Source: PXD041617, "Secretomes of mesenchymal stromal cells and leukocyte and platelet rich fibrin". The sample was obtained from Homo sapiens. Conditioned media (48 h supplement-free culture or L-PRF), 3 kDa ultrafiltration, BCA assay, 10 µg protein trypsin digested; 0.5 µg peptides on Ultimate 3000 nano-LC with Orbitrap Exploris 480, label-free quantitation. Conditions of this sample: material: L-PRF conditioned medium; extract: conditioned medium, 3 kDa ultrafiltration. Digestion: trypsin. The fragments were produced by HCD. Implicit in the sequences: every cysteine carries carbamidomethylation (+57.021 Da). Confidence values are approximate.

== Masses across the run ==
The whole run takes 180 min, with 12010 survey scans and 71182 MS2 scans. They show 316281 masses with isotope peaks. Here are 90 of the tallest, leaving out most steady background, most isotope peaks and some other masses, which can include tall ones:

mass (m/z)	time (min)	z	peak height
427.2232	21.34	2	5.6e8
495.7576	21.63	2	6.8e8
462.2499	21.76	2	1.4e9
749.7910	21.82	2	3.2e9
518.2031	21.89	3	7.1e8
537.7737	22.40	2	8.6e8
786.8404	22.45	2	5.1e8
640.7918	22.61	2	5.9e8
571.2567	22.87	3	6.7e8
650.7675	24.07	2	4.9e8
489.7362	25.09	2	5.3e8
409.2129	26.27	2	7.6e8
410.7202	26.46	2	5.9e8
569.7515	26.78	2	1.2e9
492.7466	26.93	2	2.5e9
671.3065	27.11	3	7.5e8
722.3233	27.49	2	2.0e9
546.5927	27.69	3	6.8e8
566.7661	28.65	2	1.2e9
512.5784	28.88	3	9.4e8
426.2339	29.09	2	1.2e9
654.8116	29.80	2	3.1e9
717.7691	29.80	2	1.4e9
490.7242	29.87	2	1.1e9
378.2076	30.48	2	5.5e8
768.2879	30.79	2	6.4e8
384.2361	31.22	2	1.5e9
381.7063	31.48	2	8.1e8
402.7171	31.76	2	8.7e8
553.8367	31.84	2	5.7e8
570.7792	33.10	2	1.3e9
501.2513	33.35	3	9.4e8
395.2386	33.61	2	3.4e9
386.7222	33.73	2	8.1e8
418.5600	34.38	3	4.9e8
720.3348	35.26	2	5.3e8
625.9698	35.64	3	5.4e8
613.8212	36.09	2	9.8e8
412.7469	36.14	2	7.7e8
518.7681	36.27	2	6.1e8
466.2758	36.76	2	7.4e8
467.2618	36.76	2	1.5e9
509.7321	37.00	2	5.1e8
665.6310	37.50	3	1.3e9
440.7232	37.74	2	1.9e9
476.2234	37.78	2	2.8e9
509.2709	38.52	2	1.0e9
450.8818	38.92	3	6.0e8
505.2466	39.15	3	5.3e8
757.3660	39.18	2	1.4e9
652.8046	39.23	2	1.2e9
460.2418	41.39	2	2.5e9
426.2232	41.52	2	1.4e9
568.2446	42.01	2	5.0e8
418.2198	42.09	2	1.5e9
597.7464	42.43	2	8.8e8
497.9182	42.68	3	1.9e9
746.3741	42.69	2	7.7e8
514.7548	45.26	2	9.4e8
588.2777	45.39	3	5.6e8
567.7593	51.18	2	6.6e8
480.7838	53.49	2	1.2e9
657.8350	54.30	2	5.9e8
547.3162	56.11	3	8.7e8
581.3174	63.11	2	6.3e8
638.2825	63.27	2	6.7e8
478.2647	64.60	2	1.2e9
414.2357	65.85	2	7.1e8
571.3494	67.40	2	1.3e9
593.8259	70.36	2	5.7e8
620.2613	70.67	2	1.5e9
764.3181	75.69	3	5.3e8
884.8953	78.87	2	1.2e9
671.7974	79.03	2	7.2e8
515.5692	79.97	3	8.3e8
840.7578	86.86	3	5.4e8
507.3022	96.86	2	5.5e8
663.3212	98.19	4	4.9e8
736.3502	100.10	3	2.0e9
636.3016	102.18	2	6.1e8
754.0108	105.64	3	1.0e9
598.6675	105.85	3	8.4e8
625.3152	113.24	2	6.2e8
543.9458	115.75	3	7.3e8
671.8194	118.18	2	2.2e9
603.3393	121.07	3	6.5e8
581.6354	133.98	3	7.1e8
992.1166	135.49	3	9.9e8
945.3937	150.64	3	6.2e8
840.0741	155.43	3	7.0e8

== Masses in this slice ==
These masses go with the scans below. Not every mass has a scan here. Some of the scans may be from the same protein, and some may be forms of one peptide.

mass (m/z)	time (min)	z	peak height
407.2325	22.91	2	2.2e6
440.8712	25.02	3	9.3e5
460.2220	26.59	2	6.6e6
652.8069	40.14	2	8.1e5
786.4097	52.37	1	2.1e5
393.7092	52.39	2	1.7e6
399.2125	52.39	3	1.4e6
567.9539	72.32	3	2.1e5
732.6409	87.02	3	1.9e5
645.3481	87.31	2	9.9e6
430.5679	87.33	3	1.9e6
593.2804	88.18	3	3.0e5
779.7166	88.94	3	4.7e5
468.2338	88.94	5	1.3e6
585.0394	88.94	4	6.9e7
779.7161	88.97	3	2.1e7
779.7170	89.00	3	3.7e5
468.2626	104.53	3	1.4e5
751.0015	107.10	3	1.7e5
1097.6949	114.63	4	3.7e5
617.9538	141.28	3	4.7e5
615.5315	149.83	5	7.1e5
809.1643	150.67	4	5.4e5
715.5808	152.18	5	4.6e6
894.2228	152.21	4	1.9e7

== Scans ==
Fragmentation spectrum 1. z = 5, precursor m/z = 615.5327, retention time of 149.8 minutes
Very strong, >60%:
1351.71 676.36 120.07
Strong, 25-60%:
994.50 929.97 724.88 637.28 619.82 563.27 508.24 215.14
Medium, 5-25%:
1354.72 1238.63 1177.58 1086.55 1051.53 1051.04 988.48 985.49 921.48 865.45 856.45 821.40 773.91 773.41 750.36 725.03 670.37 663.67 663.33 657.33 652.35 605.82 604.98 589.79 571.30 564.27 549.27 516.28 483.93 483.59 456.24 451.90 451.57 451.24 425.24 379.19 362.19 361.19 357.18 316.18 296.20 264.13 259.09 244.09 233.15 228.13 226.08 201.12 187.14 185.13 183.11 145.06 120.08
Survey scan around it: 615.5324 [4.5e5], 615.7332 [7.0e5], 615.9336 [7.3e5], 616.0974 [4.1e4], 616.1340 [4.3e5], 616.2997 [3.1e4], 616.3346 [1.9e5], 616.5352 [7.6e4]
Assignments: y1 = 120.07, y2 = 233.15, b2 = 145.06, b9 = 988.48, b10 2+ = 563.27, b11 = 1238.63, b11 2+ = 619.82, b12 = 1351.71, b12 2+ = 676.36, b12 3+ = 451.24, b13 2+ = 724.88, b13 3+ = 483.59, b14 2+ = 773.41, b16 2+ = 865.45, b17 2+ = 929.97, b18 2+ = 994.50, b19 2+ = 1051.04, b20 2+ = 1086.55, y2-H2O = 215.14, y3-H2O = 316.18, b16-H2O 2+ = 856.45, b18-H2O 2+ = 985.49, internal-VT-H2O = 183.11, internal-LA = 185.13, internal-VT = 201.12, internal-NE-H2O = 226.08, internal-LN = 228.13, internal-NE = 244.09, internal-EE = 259.09, internal-LNE = 357.18, internal-NELV = 456.24, internal-PPPSE = 508.24, internal-PPPSEE = 637.28, F immonium = 120.08, b12 3+ isotope = 451.57, b13 3+ isotope = 483.93, b14 2+ isotope = 773.91
Top hit: SGNTFRPEVHLLPPPSEELALNELVTLT (99%)
Protein: Immunoglobulin heavy constant alpha 1 (IGHA1, P01876) (or a close relative)

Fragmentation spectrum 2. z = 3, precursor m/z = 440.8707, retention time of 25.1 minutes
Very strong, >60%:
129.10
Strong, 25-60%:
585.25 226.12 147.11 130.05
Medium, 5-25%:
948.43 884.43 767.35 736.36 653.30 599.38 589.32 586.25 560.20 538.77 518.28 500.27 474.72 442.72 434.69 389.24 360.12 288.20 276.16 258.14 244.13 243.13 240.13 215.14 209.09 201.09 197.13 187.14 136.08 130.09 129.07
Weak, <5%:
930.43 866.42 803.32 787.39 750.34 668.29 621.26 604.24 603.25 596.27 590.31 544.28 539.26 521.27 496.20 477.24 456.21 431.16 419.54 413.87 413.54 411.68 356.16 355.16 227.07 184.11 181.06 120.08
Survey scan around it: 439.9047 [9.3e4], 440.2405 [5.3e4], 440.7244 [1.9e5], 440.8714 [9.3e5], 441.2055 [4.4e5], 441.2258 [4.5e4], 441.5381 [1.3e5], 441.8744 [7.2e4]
Assignments: y1 = 147.11, y2 = 276.16, y3 = 389.24, y4 = 518.28, y5 = 589.32, y6 = 736.36, y8 = 948.43, y8 2+ = 474.72, y9 2+ = 538.77, y10 2+ = 596.27, b1 = 130.05, b5 = 585.25, b7 = 803.32, y1-H2O = 129.10, y1-NH3 = 130.09, y2-H2O = 258.14, y4-H2O = 500.27, y7-CH4SO = 787.39, y8-CH4SO = 884.43, y8-H2O = 930.43, y8-CH4SO 2+ = 442.72, b2-H2O = 227.07, b3-H2O = 355.16, b6-CH4SO = 668.29, p-CH4SO 3+ = 419.54, internal-AE = 201.09, internal-EI-CO = 215.14, internal-EI = 243.13, internal-DK = 244.13, internal-PDM[Oxidation] = 360.12, internal-PDM[Oxidation]A = 431.16, internal-DKPD = 456.21, internal-PDM[Oxidation]AE = 560.20
Top hit: [Acetyl]-SDKPDM[Oxidation]AEIEK (99%)
Protein: Thymosin beta-4 (TMSB4X, P62328)

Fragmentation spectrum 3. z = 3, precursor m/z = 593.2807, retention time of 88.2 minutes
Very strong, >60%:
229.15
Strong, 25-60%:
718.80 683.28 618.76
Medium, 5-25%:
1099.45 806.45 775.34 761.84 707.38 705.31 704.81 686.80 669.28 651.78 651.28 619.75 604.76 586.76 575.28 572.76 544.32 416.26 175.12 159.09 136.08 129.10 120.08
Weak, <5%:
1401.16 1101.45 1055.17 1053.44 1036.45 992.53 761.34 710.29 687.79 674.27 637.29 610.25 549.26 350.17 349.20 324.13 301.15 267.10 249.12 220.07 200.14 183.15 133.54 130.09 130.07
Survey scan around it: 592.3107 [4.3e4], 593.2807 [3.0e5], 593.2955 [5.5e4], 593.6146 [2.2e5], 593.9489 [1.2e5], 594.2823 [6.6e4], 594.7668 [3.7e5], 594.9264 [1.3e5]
Assignments: y2 = 229.15, b3 = 301.15, b5 = 549.26, b10 = 1099.45, b11 2+ = 618.76, b12 2+ = 683.28, b13 2+ = 718.80, b14 2+ = 775.34, b11-NH3 2+ = 610.25, b12-H2O 2+ = 674.27, b13-NH3 2+ = 710.29, internal-TF = 249.12, internal-GHE = 324.13, F immonium = 120.08
Top hit: KGDTFSCM[Oxidation]VGHEALPL (85%); none of these (15%)
Protein: Immunoglobulin heavy constant alpha 1 (IGHA1, P01876)

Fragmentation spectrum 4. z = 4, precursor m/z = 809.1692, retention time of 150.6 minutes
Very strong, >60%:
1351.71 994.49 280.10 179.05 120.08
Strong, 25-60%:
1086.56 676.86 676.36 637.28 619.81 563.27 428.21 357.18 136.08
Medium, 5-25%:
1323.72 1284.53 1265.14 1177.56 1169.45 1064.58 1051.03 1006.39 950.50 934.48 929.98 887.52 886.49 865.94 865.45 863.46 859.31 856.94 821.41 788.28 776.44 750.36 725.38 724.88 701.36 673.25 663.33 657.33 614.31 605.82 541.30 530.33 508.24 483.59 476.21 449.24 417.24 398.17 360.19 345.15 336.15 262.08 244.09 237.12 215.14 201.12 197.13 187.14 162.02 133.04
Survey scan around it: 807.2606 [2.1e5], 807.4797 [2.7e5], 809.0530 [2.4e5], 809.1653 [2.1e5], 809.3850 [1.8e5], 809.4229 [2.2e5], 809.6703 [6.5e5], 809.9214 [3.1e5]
Against scan 1, the neutral mass is about 160.02 Da heavier. Shared peaks include scan 1's b12 2+, b13 2+, b13 3+, b16 2+, b17 2+, b18 2+, b19 2+ and b20 2+.
Assignments: y1 = 179.05, y2 = 280.10, b6 = 663.33, b10 2+ = 563.27, b11 2+ = 619.81, b12 = 1351.71, b12 2+ = 676.36, b13 2+ = 724.88, b13 3+ = 483.59, b16 2+ = 865.45, b17 2+ = 929.98, b18 2+ = 994.49, b19 2+ = 1051.03, b20 2+ = 1086.56, y2-H2O = 262.08, y4-H2O = 476.21, b16-NH3 2+ = 856.94, a12 = 1323.72, internal-TL-CO = 187.14, internal-TL-H2O = 197.13, internal-VT = 201.12, internal-TL = 215.14, internal-NE = 244.09, internal-LNE = 357.18, internal-ALNE = 428.21, internal-PPPSE = 508.24, internal-PPPSEE = 637.28, F immonium = 120.08, C(cam) immonium = 133.04, b12 2+ isotope = 676.86, b13 2+ isotope = 725.38
Top hit: SGNTFRPEVHLLPPPSEELALNELVTLTC (90%)
Protein: Immunoglobulin heavy constant alpha 1 (IGHA1, P01876) (or a close relative)

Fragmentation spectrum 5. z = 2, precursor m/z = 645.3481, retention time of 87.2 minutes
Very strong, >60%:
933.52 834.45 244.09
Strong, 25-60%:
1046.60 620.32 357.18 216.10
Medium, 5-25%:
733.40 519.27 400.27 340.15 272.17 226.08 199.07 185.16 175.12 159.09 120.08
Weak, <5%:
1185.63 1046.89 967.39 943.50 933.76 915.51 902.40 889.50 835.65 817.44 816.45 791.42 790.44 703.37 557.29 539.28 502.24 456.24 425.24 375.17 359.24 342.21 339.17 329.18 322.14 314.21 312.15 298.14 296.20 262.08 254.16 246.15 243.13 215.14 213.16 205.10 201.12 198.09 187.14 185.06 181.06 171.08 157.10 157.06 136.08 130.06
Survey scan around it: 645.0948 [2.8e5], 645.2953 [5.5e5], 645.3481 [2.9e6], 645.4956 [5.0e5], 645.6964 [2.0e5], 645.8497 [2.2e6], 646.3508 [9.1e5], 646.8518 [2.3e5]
Assignments: y1 = 175.12, y2 = 246.15, y3 = 359.24, y4 = 519.27, y5 = 620.32, y6 = 733.40, y7 = 834.45, y8 = 933.52, y9 = 1046.60, b2 = 244.09, b3 = 357.18, b4 = 456.24, b5 = 557.29, y3-NH3 = 342.21, y4-NH3 = 502.24, y8-H2O = 915.51, b2-H2O = 226.08, b3-H2O = 339.17, b3-NH3 = 340.15, b5-H2O = 539.28, a2 = 216.10, a3 = 329.18, internal-LV-CO = 185.16, internal-TL-CO = 187.14, internal-VT = 201.12, internal-LV = 213.16, internal-TL = 215.14, internal-EL = 243.13, internal-TC = 262.08, internal-LVT-H2O = 296.20, internal-LVT = 314.21
Top hit: NELVTLTCLAR (99%)
Protein: Immunoglobulin heavy constant alpha 1 (IGHA1, P01876) (or a close relative)

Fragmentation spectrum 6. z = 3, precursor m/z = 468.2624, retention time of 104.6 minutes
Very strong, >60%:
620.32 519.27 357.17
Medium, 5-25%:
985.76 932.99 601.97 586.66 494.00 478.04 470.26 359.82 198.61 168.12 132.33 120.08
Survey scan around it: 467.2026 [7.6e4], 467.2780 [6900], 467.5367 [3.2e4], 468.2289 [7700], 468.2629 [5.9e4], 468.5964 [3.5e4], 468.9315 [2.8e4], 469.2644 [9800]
Compared with scan 5, the neutral mass is about 113.08 Da heavier. Recurring here: that scan's y4 and y5. Moved by the same mass: that scan's b2 to 357.17 (b3 here), b3 to 470.26 (b4 here).
Assignments: y4 = 519.27, y5 = 620.32, b3 = 357.17, b4 = 470.26
Top hit: LNELVTLTCLAR (90%)
Protein: Immunoglobulin heavy constant alpha 1 (IGHA1, P01876) (or a close relative)

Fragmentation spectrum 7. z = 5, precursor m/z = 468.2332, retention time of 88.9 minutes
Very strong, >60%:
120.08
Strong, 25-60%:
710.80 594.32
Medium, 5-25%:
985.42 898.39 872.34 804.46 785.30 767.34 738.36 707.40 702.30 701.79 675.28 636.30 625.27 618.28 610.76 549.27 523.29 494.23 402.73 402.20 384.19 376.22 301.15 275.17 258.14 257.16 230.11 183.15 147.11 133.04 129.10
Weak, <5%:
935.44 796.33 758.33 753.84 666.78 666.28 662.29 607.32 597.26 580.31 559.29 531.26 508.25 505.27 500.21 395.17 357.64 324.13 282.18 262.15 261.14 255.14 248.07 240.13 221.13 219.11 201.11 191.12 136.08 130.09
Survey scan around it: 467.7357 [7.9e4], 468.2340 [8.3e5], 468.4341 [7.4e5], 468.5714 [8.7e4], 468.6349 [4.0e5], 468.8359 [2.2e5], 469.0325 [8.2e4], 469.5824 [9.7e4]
Assignments: y1 = 147.11, y2 = 275.17, y3 = 376.22, y4 = 523.29, y4 2+ = 262.15, y5 = 594.32, y6 = 707.40, y7 = 804.46, y7 2+ = 402.73, b3 = 301.15, b4 = 402.20, b5 = 549.27, b6 = 636.30, b7 = 796.33, b11 2+ = 610.76, b12 2+ = 675.28, b13 2+ = 710.80, b14 2+ = 767.34, y1-H2O = 129.10, y1-NH3 = 130.09, y2-H2O = 257.16, y2-NH3 = 258.14, b4-H2O = 384.19, b5-H2O = 531.26, b6-H2O = 618.28, b12-H2O 2+ = 666.28, b13-H2O 2+ = 701.79, b14-H2O 2+ = 758.33, internal-AF-CO = 191.12, internal-AF = 219.11, internal-TQ = 230.11, internal-SC = 248.07, internal-ALP = 282.18, internal-GHE = 324.13, internal-GHEA = 395.17, F immonium = 120.08, C(cam) immonium = 133.04, b12-H2O 2+ isotope = 666.78, b13-H2O 2+ isotope = 702.30
Top hit: KGDTFSCMVGHEALPLAFTQK (99%)
Protein: Immunoglobulin heavy constant alpha 1 (IGHA1, P01876)

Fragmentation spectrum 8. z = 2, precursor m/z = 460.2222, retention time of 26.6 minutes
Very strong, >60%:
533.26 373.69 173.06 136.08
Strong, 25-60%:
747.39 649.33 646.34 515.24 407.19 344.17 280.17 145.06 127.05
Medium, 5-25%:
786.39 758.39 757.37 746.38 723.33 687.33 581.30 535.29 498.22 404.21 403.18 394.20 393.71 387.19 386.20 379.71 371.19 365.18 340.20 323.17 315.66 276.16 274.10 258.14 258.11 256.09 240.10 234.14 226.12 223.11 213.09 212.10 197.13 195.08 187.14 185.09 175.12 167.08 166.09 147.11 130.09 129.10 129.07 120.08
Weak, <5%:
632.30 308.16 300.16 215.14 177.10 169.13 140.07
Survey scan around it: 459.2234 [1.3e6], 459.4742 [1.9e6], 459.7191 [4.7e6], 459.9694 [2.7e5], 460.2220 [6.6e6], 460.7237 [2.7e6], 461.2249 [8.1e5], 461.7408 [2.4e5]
Assignments: y1 = 147.11, y2 = 276.16, y3 = 404.21, y4 = 533.26, y5 = 646.34, y6 = 747.39, b1 = 173.06, b2 = 274.10, b3 = 387.19, y1-H2O = 129.10, y1-NH3 = 130.09, y2-H2O = 258.14, y3-H2O = 386.20, y4-H2O = 515.24, b2-H2O = 256.09, b4-H2O = 498.22, a1 = 145.06, internal-IEQ = 371.19
Top hit: [Carbamyl]-ETIEQEK (90%)
Protein: Thymosin beta-4 (TMSB4X, P62328) (or a close relative)

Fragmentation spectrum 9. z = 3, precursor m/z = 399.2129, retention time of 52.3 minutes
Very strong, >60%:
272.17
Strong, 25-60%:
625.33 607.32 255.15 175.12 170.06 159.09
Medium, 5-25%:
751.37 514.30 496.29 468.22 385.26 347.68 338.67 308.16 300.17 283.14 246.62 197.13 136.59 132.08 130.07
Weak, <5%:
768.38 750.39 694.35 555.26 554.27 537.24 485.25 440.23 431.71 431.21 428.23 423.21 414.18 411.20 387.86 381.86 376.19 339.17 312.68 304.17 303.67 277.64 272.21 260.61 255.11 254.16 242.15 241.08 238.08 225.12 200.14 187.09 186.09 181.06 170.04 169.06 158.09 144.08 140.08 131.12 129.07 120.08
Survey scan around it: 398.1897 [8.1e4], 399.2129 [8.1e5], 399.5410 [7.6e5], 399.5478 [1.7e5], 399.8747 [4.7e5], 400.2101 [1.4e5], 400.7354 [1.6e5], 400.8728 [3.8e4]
Assignments: y1 = 175.12, y2 = 272.17, y2 2+ = 136.59, y3 = 385.26, y4 = 514.30, b2 = 300.17, b3 = 428.23, b4 = 485.25, b5 = 554.27, y1-NH3 = 158.09, y2-H2O = 254.16, y2-NH3 = 255.15, y4-H2O = 496.29, y5-NH3 = 625.33, y5-H2O 2+ = 312.68, y6-NH3 = 694.35, y6-NH3 2+ = 347.68, y7-H2O = 750.39, y7-NH3 = 751.37, y7-NH3 2+ = 376.19, b3-NH3 = 411.20, b4-NH3 = 468.22, b5-NH3 = 537.24, internal-QG = 186.09, internal-LQ = 242.15, internal-QGS[Dehydrated] = 255.11, W immonium = 159.09
Top hit: WLQGS[Dehydrated]QELPR (65%); WLQGSQE[Dehydrated]LPR (20%); none of these (15%)
Too few site-determining ions to place the modification firmly.
Protein: Immunoglobulin heavy constant alpha 1 (IGHA1, P01876) (or a close relative)

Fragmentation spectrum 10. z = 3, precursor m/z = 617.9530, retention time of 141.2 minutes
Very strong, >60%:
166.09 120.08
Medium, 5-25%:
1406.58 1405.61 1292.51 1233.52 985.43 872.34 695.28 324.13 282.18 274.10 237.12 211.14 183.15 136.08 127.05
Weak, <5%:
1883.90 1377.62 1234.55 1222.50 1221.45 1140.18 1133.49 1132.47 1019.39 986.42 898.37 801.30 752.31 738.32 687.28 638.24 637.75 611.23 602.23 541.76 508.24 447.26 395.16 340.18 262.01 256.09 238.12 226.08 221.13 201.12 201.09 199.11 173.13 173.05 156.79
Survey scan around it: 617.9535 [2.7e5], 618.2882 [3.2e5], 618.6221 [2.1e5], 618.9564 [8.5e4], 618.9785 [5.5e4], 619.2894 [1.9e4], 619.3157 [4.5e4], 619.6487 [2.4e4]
Assignments: y1 = 166.09, y2 = 237.12, y4 = 447.26, b2 = 173.05, b3 = 274.10, b11 = 1221.45, b11 2+ = 611.23, b12 = 1292.51, b13 = 1405.61, b3-H2O = 256.09, b11-H2O 2+ = 602.23, b12-H2O 2+ = 637.75, internal-LP-CO = 183.15, internal-EA = 201.09, internal-LP = 211.14, internal-ALP = 282.18, internal-GHE = 324.13, internal-GHEA = 395.16, F immonium = 120.08
Top hit: GDTFSCMVGHEALPLAF (85%); none of these (15%)
Protein: Immunoglobulin heavy constant alpha 1 (IGHA1, P01876)

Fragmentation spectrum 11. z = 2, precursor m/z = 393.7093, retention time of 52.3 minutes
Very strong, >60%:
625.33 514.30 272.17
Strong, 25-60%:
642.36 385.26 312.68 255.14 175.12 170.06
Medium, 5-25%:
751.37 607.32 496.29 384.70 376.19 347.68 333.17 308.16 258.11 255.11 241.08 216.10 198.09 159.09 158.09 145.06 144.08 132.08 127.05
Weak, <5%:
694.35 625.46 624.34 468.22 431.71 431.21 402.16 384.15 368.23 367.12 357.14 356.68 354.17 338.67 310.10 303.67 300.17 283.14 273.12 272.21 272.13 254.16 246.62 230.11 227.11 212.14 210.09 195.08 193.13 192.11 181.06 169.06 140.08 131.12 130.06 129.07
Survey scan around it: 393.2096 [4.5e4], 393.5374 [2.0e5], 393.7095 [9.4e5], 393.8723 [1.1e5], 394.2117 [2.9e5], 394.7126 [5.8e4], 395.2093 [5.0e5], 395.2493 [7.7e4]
Assignments: y1 = 175.12, y2 = 272.17, y3 = 385.26, y4 = 514.30, y5 = 642.36, b2 = 145.06, b3 = 273.12, b4 = 402.16, y1-NH3 = 158.09, y2-H2O = 254.16, y2-NH3 = 255.14, y3-NH3 = 368.23, y4-H2O = 496.29, y5-NH3 = 625.33, y5-H2O 2+ = 312.68, y6-NH3 2+ = 356.68, b2-H2O = 127.05, b3-H2O = 255.11, b4-H2O = 384.15, p-H2O 2+ = 384.70, internal-SQ-H2O = 198.09, internal-SQ = 216.10, internal-QE-CO = 230.11, internal-QE = 258.11
Top hit: GSQELPR (95%)
Protein: Immunoglobulin heavy constant alpha 1 (IGHA1, P01876) (or a close relative)

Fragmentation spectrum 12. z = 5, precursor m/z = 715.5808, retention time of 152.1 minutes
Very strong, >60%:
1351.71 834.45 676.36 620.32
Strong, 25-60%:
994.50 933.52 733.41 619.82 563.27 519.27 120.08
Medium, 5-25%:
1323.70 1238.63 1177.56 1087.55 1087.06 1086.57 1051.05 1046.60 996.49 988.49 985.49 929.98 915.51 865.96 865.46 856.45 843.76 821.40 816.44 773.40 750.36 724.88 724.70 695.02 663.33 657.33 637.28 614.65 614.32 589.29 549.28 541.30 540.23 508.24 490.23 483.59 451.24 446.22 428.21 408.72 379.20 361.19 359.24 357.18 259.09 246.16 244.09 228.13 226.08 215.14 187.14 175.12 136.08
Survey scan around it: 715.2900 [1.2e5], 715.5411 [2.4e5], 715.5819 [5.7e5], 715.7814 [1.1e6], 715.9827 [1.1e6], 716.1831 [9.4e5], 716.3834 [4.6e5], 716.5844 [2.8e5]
Relative to scan 4, this peptide measures about 340.22 Da heavier. Recurring here: that scan's b12 2+, b13 2+, b13 3+, b16 2+, b17 2+, b18 2+, b19 2+ and b20 2+. Moved by the same mass: that scan's y1 to 519.27 (y4 here), y2 to 620.32 (y5 here).
Assignments: y1 = 175.12, y2 = 246.16, y3 = 359.24, y4 = 519.27, y5 = 620.32, y6 = 733.41, y7 = 834.45, y8 = 933.52, y9 = 1046.60, b6 = 663.33, b9 = 988.49, b10 2+ = 563.27, b11 = 1238.63, b11 2+ = 619.82, b12 = 1351.71, b12 2+ = 676.36, b12 3+ = 451.24, b13 2+ = 724.88, b13 3+ = 483.59, b14 2+ = 773.40, b16 2+ = 865.46, b17 2+ = 929.98, b18 2+ = 994.50, b19 2+ = 1051.05, b20 2+ = 1086.57, b20 3+ = 724.70, y7-H2O = 816.44, y7-H2O 2+ = 408.72, y8-H2O = 915.51, b16-H2O 2+ = 856.45, b18-H2O 2+ = 985.49, internal-TL-CO = 187.14, internal-TL = 215.14, internal-NE-H2O = 226.08, internal-LN = 228.13, internal-NE = 244.09, internal-EE = 259.09, internal-LNE = 357.18, internal-PPPS = 379.20, internal-ALNE = 428.21, internal-PPPSE = 508.24, internal-PPSEE = 540.23, internal-PPPSEE = 637.28, F immonium = 120.08, b16 2+ isotope = 865.96, b20 2+ isotope = 1087.06
Top hit: SGNTFRPEVHLLPPPSEELALNELVTLTCLAR (99%)
Protein: Immunoglobulin heavy constant alpha 1 (IGHA1, P01876) (or a close relative)

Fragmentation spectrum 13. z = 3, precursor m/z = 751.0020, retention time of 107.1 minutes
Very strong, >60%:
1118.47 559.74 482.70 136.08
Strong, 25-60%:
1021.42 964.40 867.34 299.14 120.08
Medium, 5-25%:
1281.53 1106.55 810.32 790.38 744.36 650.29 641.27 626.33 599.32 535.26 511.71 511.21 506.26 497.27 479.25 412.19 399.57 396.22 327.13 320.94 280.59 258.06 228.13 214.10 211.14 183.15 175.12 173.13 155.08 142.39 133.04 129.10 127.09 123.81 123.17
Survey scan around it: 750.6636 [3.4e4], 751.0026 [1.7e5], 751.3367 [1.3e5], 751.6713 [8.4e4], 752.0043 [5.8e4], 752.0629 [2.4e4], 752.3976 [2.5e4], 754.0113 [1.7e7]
Assignments: y1 = 175.12, y4 = 535.26, y5 = 650.29, y6 = 810.32, y7 = 867.34, y8 = 964.40, y8 2+ = 482.70, y9 = 1021.42, y9 2+ = 511.21, y10 = 1118.47, y10 2+ = 559.74, y11 = 1281.53, y11 2+ = 641.27, b2 = 327.13, a2 = 299.14, internal-PG-CO = 127.09, internal-PG = 155.08, internal-PL-CO = 183.15, internal-PL = 211.14, internal-PLGQ = 396.22, internal-TFY = 412.19, F immonium = 120.08, C(cam) immonium = 133.04, Y immonium = 136.08, y9 2+ isotope = 511.71
Top hit: YYPLGQTFYPGPGCDSLCR (99%)
Protein: IgGFc-binding protein (FCGBP, Q9Y6R7)

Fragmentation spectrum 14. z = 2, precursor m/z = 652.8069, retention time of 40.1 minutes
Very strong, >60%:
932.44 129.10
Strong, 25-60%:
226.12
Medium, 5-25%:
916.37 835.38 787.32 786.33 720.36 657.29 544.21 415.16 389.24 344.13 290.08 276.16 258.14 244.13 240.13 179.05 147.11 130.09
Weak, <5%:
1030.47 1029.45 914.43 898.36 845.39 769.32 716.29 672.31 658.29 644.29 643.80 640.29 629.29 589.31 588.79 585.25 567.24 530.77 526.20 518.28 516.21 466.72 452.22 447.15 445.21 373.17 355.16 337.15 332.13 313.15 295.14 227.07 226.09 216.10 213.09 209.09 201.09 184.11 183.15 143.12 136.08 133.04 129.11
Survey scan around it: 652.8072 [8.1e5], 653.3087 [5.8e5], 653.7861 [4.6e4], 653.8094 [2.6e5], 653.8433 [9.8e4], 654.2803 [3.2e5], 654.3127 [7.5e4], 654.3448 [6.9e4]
Compared with scan 2, this peptide measures about 15.99 Da lighter. The peaks in common include that scan's b5, y1, y2, y3, y4 and y5. Shifted by that mass, divided by the ion's charge: that scan's b7 to 787.32, y6 to 720.36, y8 to 932.44, y8 2+ to 466.72, y9 2+ to 530.77.
Assignments: y1 = 147.11, y2 = 276.16, y3 = 389.24, y4 = 518.28, y5 = 589.31, y6 = 720.36, y7 = 835.38, y8 = 932.44, y8 2+ = 466.72, y9 2+ = 530.77, b3 = 373.17, b5 = 585.25, b6 = 716.29, b7 = 787.32, b8 = 916.37, b9 = 1029.45, y1-H2O = 129.10, y1-NH3 = 130.09, y2-H2O = 258.14, y8-H2O = 914.43, b2-H2O = 227.07, b3-H2O = 355.16, b5-H2O = 567.24, b7-H2O = 769.32, b8-H2O = 898.36, p-H2O 2+ = 643.80, p-NH3 2+ = 644.29, internal-AE = 201.09, internal-PD = 213.09, internal-DK = 244.13, internal-MAE = 332.13, internal-PDMA = 415.16, internal-MAEI = 445.21, internal-PDMAE = 544.21, internal-PDMAEI = 657.29
Top hit: [Acetyl]-SDKPDMAEIEK (99%)
Protein: Thymosin beta-4 (TMSB4X, P62328)

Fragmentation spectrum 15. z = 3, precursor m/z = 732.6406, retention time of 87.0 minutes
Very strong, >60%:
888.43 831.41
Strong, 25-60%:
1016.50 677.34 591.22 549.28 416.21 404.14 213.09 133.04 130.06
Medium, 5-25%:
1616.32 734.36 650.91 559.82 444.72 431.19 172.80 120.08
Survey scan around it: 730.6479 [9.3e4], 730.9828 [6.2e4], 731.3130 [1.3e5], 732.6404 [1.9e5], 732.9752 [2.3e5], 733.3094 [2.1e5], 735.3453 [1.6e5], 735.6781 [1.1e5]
Assignments: y4 = 549.28, y5 = 677.34, y6 = 734.36, y7 = 831.41, y7 2+ = 416.21, y8 = 888.43, y8 2+ = 444.72, y9 = 1016.50, internal-DP = 213.09, internal-CGW = 404.14, internal-PDFA = 431.19, internal-PDFAC = 591.22, F immonium = 120.08, C(cam) immonium = 133.04
Top hit: ADPDFACGWCQGPGQCTLR (90%)
Protein: Plexin-A4 (PLXNA4, Q9HCM2)

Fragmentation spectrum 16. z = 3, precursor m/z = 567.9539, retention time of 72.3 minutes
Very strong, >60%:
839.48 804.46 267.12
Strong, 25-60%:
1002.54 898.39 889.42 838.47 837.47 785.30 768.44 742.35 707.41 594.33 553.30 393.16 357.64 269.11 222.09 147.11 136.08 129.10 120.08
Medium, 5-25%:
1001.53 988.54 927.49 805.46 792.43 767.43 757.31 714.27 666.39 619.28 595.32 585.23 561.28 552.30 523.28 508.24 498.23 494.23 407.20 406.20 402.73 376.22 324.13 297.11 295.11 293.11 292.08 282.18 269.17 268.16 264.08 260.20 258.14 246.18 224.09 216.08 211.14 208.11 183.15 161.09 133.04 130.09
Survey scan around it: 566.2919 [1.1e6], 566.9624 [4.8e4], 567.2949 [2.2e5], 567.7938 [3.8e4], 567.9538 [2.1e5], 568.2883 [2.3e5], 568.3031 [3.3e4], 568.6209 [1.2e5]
Against scan 7, the neutral mass is about 635.29 Da lighter. Shared peaks include that scan's y1, y3, y4, y5, y6, y7 and y7 2+. Shifted by that mass, divided by the ion's charge: that scan's b11 2+ to 293.11 (b5 2+ here), b12 2+ to 357.64 (b6 2+ here), b13 2+ to 393.16 (b7 2+ here).
Assignments: y1 = 147.11, y3 = 376.22, y4 = 523.28, y5 = 594.33, y6 = 707.41, y7 = 804.46, y7 2+ = 402.73, b2 = 292.08, b5 = 585.23, b5 2+ = 293.11, b6 = 714.27, b6 2+ = 357.64, b7 = 785.30, b7 2+ = 393.16, b8 = 898.39, b9 2+ = 498.23, y1-H2O = 129.10, y1-NH3 = 130.09, y2-NH3 = 258.14, a1 = 133.04, a2 = 264.08, a7 = 757.31, internal-ALP = 282.18, internal-GHE = 324.13, F immonium = 120.08
Top hit: CMVGHEALPLAFTQK (99%)
Protein: Immunoglobulin heavy constant alpha 1 (IGHA1, P01876) (or a close relative)

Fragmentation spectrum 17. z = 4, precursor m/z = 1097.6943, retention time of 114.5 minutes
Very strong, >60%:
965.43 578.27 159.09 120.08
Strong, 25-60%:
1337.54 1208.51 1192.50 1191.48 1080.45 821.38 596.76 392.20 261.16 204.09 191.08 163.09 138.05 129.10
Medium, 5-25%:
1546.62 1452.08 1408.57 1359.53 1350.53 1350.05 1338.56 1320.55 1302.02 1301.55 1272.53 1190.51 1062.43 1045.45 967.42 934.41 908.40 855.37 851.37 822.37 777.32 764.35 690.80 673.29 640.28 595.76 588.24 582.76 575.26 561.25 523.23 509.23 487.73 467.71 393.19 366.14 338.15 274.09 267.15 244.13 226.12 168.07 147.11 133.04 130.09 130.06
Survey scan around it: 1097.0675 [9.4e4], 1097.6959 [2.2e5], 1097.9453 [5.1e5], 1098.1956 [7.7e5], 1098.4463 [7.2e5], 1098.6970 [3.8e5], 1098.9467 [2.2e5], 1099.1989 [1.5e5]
Assignments: -
Top hit: no peptide assigned

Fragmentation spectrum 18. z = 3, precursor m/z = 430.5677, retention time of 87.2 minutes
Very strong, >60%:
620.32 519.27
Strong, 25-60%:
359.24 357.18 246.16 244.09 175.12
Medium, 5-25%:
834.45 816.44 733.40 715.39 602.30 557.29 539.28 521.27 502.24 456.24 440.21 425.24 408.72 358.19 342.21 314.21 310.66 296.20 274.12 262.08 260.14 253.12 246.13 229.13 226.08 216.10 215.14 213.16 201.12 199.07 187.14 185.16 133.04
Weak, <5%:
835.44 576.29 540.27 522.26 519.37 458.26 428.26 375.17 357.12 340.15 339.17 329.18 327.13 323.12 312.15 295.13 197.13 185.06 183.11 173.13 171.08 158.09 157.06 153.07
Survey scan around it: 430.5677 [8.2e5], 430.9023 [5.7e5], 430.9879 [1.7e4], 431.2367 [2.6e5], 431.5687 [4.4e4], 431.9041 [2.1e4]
The same neutral mass as scan 5, at another charge and at about the same time. Shared peaks include scan 5's b4, y1, y2, y3, y4, y5, y6 and y7.
Assignments: y1 = 175.12, y2 = 246.16, y3 = 359.24, y4 = 519.27, y4 2+ = 260.14, y5 = 620.32, y5 2+ = 310.66, y6 = 733.40, y7 = 834.45, b2 = 244.09, b3 = 357.18, b4 = 456.24, y1-NH3 = 158.09, y2-NH3 = 229.13, y3-NH3 = 342.21, y4-NH3 = 502.24, y5-H2O = 602.30, y6-H2O = 715.39, y7-H2O = 816.44, y7-H2O 2+ = 408.72, y8-H2O 2+ = 458.26, b2-H2O = 226.08, b3-H2O = 339.17, b3-NH3 = 340.15, b5-H2O = 539.28, b5-NH3 = 540.27, a2 = 216.10, a3 = 329.18, internal-VT-CO = 173.13, internal-VT-H2O = 183.11, internal-LV-CO = 185.16, internal-TL-CO = 187.14, internal-TL-H2O = 197.13, internal-VT = 201.12, internal-LV = 213.16, internal-TL = 215.14, internal-CL-CO = 246.13, internal-TC = 262.08, internal-CL = 274.12, internal-LVT-H2O = 296.20, internal-LVT = 314.21, internal-LTC = 375.17, C(cam) immonium = 133.04
Top hit: NELVTLTCLAR (99%)
Protein: Immunoglobulin heavy constant alpha 1 (IGHA1, P01876) (or a close relative)

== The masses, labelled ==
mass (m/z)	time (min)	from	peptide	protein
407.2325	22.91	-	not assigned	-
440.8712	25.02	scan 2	[Acetyl]-SDKPDM[Oxidation]AEIEK	TMSB4X
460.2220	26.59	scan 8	[Carbamyl]-ETIEQEK	TMSB4X (or a close relative)
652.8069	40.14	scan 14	[Acetyl]-SDKPDMAEIEK	TMSB4X
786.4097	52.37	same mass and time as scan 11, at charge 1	GSQELPR	IGHA1 (or a close relative)
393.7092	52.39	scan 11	GSQELPR	IGHA1 (or a close relative)
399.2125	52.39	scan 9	WLQGS[Dehydrated]QELPR (site uncertain)	IGHA1 (or a close relative)
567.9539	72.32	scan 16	CMVGHEALPLAFTQK	IGHA1 (or a close relative)
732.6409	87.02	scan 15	ADPDFACGWCQGPGQCTLR	PLXNA4
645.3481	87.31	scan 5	NELVTLTCLAR	IGHA1 (or a close relative)
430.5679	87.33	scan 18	NELVTLTCLAR	IGHA1 (or a close relative)
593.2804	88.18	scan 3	KGDTFSCM[Oxidation]VGHEALPL	IGHA1
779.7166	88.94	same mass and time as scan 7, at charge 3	KGDTFSCMVGHEALPLAFTQK	IGHA1
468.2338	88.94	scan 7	KGDTFSCMVGHEALPLAFTQK	IGHA1
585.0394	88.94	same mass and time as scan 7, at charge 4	KGDTFSCMVGHEALPLAFTQK	IGHA1
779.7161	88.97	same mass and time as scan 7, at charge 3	KGDTFSCMVGHEALPLAFTQK	IGHA1
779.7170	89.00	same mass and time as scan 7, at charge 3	KGDTFSCMVGHEALPLAFTQK	IGHA1
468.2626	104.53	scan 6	LNELVTLTCLAR	IGHA1 (or a close relative)
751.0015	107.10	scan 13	YYPLGQTFYPGPGCDSLCR	FCGBP
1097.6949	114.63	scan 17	not assigned	-
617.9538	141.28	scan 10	GDTFSCMVGHEALPLAF	IGHA1
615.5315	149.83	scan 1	SGNTFRPEVHLLPPPSEELALNELVTLT	IGHA1 (or a close relative)
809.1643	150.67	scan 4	SGNTFRPEVHLLPPPSEELALNELVTLTC	IGHA1 (or a close relative)
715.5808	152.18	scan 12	SGNTFRPEVHLLPPPSEELALNELVTLTCLAR	IGHA1 (or a close relative)
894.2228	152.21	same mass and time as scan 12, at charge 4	SGNTFRPEVHLLPPPSEELALNELVTLTCLAR	IGHA1 (or a close relative)

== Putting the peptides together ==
- Scans 1, 3, 4, 5, 6, 7, 9, 10, 11, 12, 16 and 18: 11 peptides of Immunoglobulin heavy constant alpha 1 (IGHA1, P01876). These scans cover residues 222-253, 264-273 and 307-327 of its 398 residues. 8 of the peptides could also come from a close relative.
- Scans 2, 8 and 14: 2 peptides of Thymosin beta-4 (TMSB4X, P62328). These scans cover residues 2-12 and 33-39 of its 44 residues. 1 of the peptides could also come from a close relative.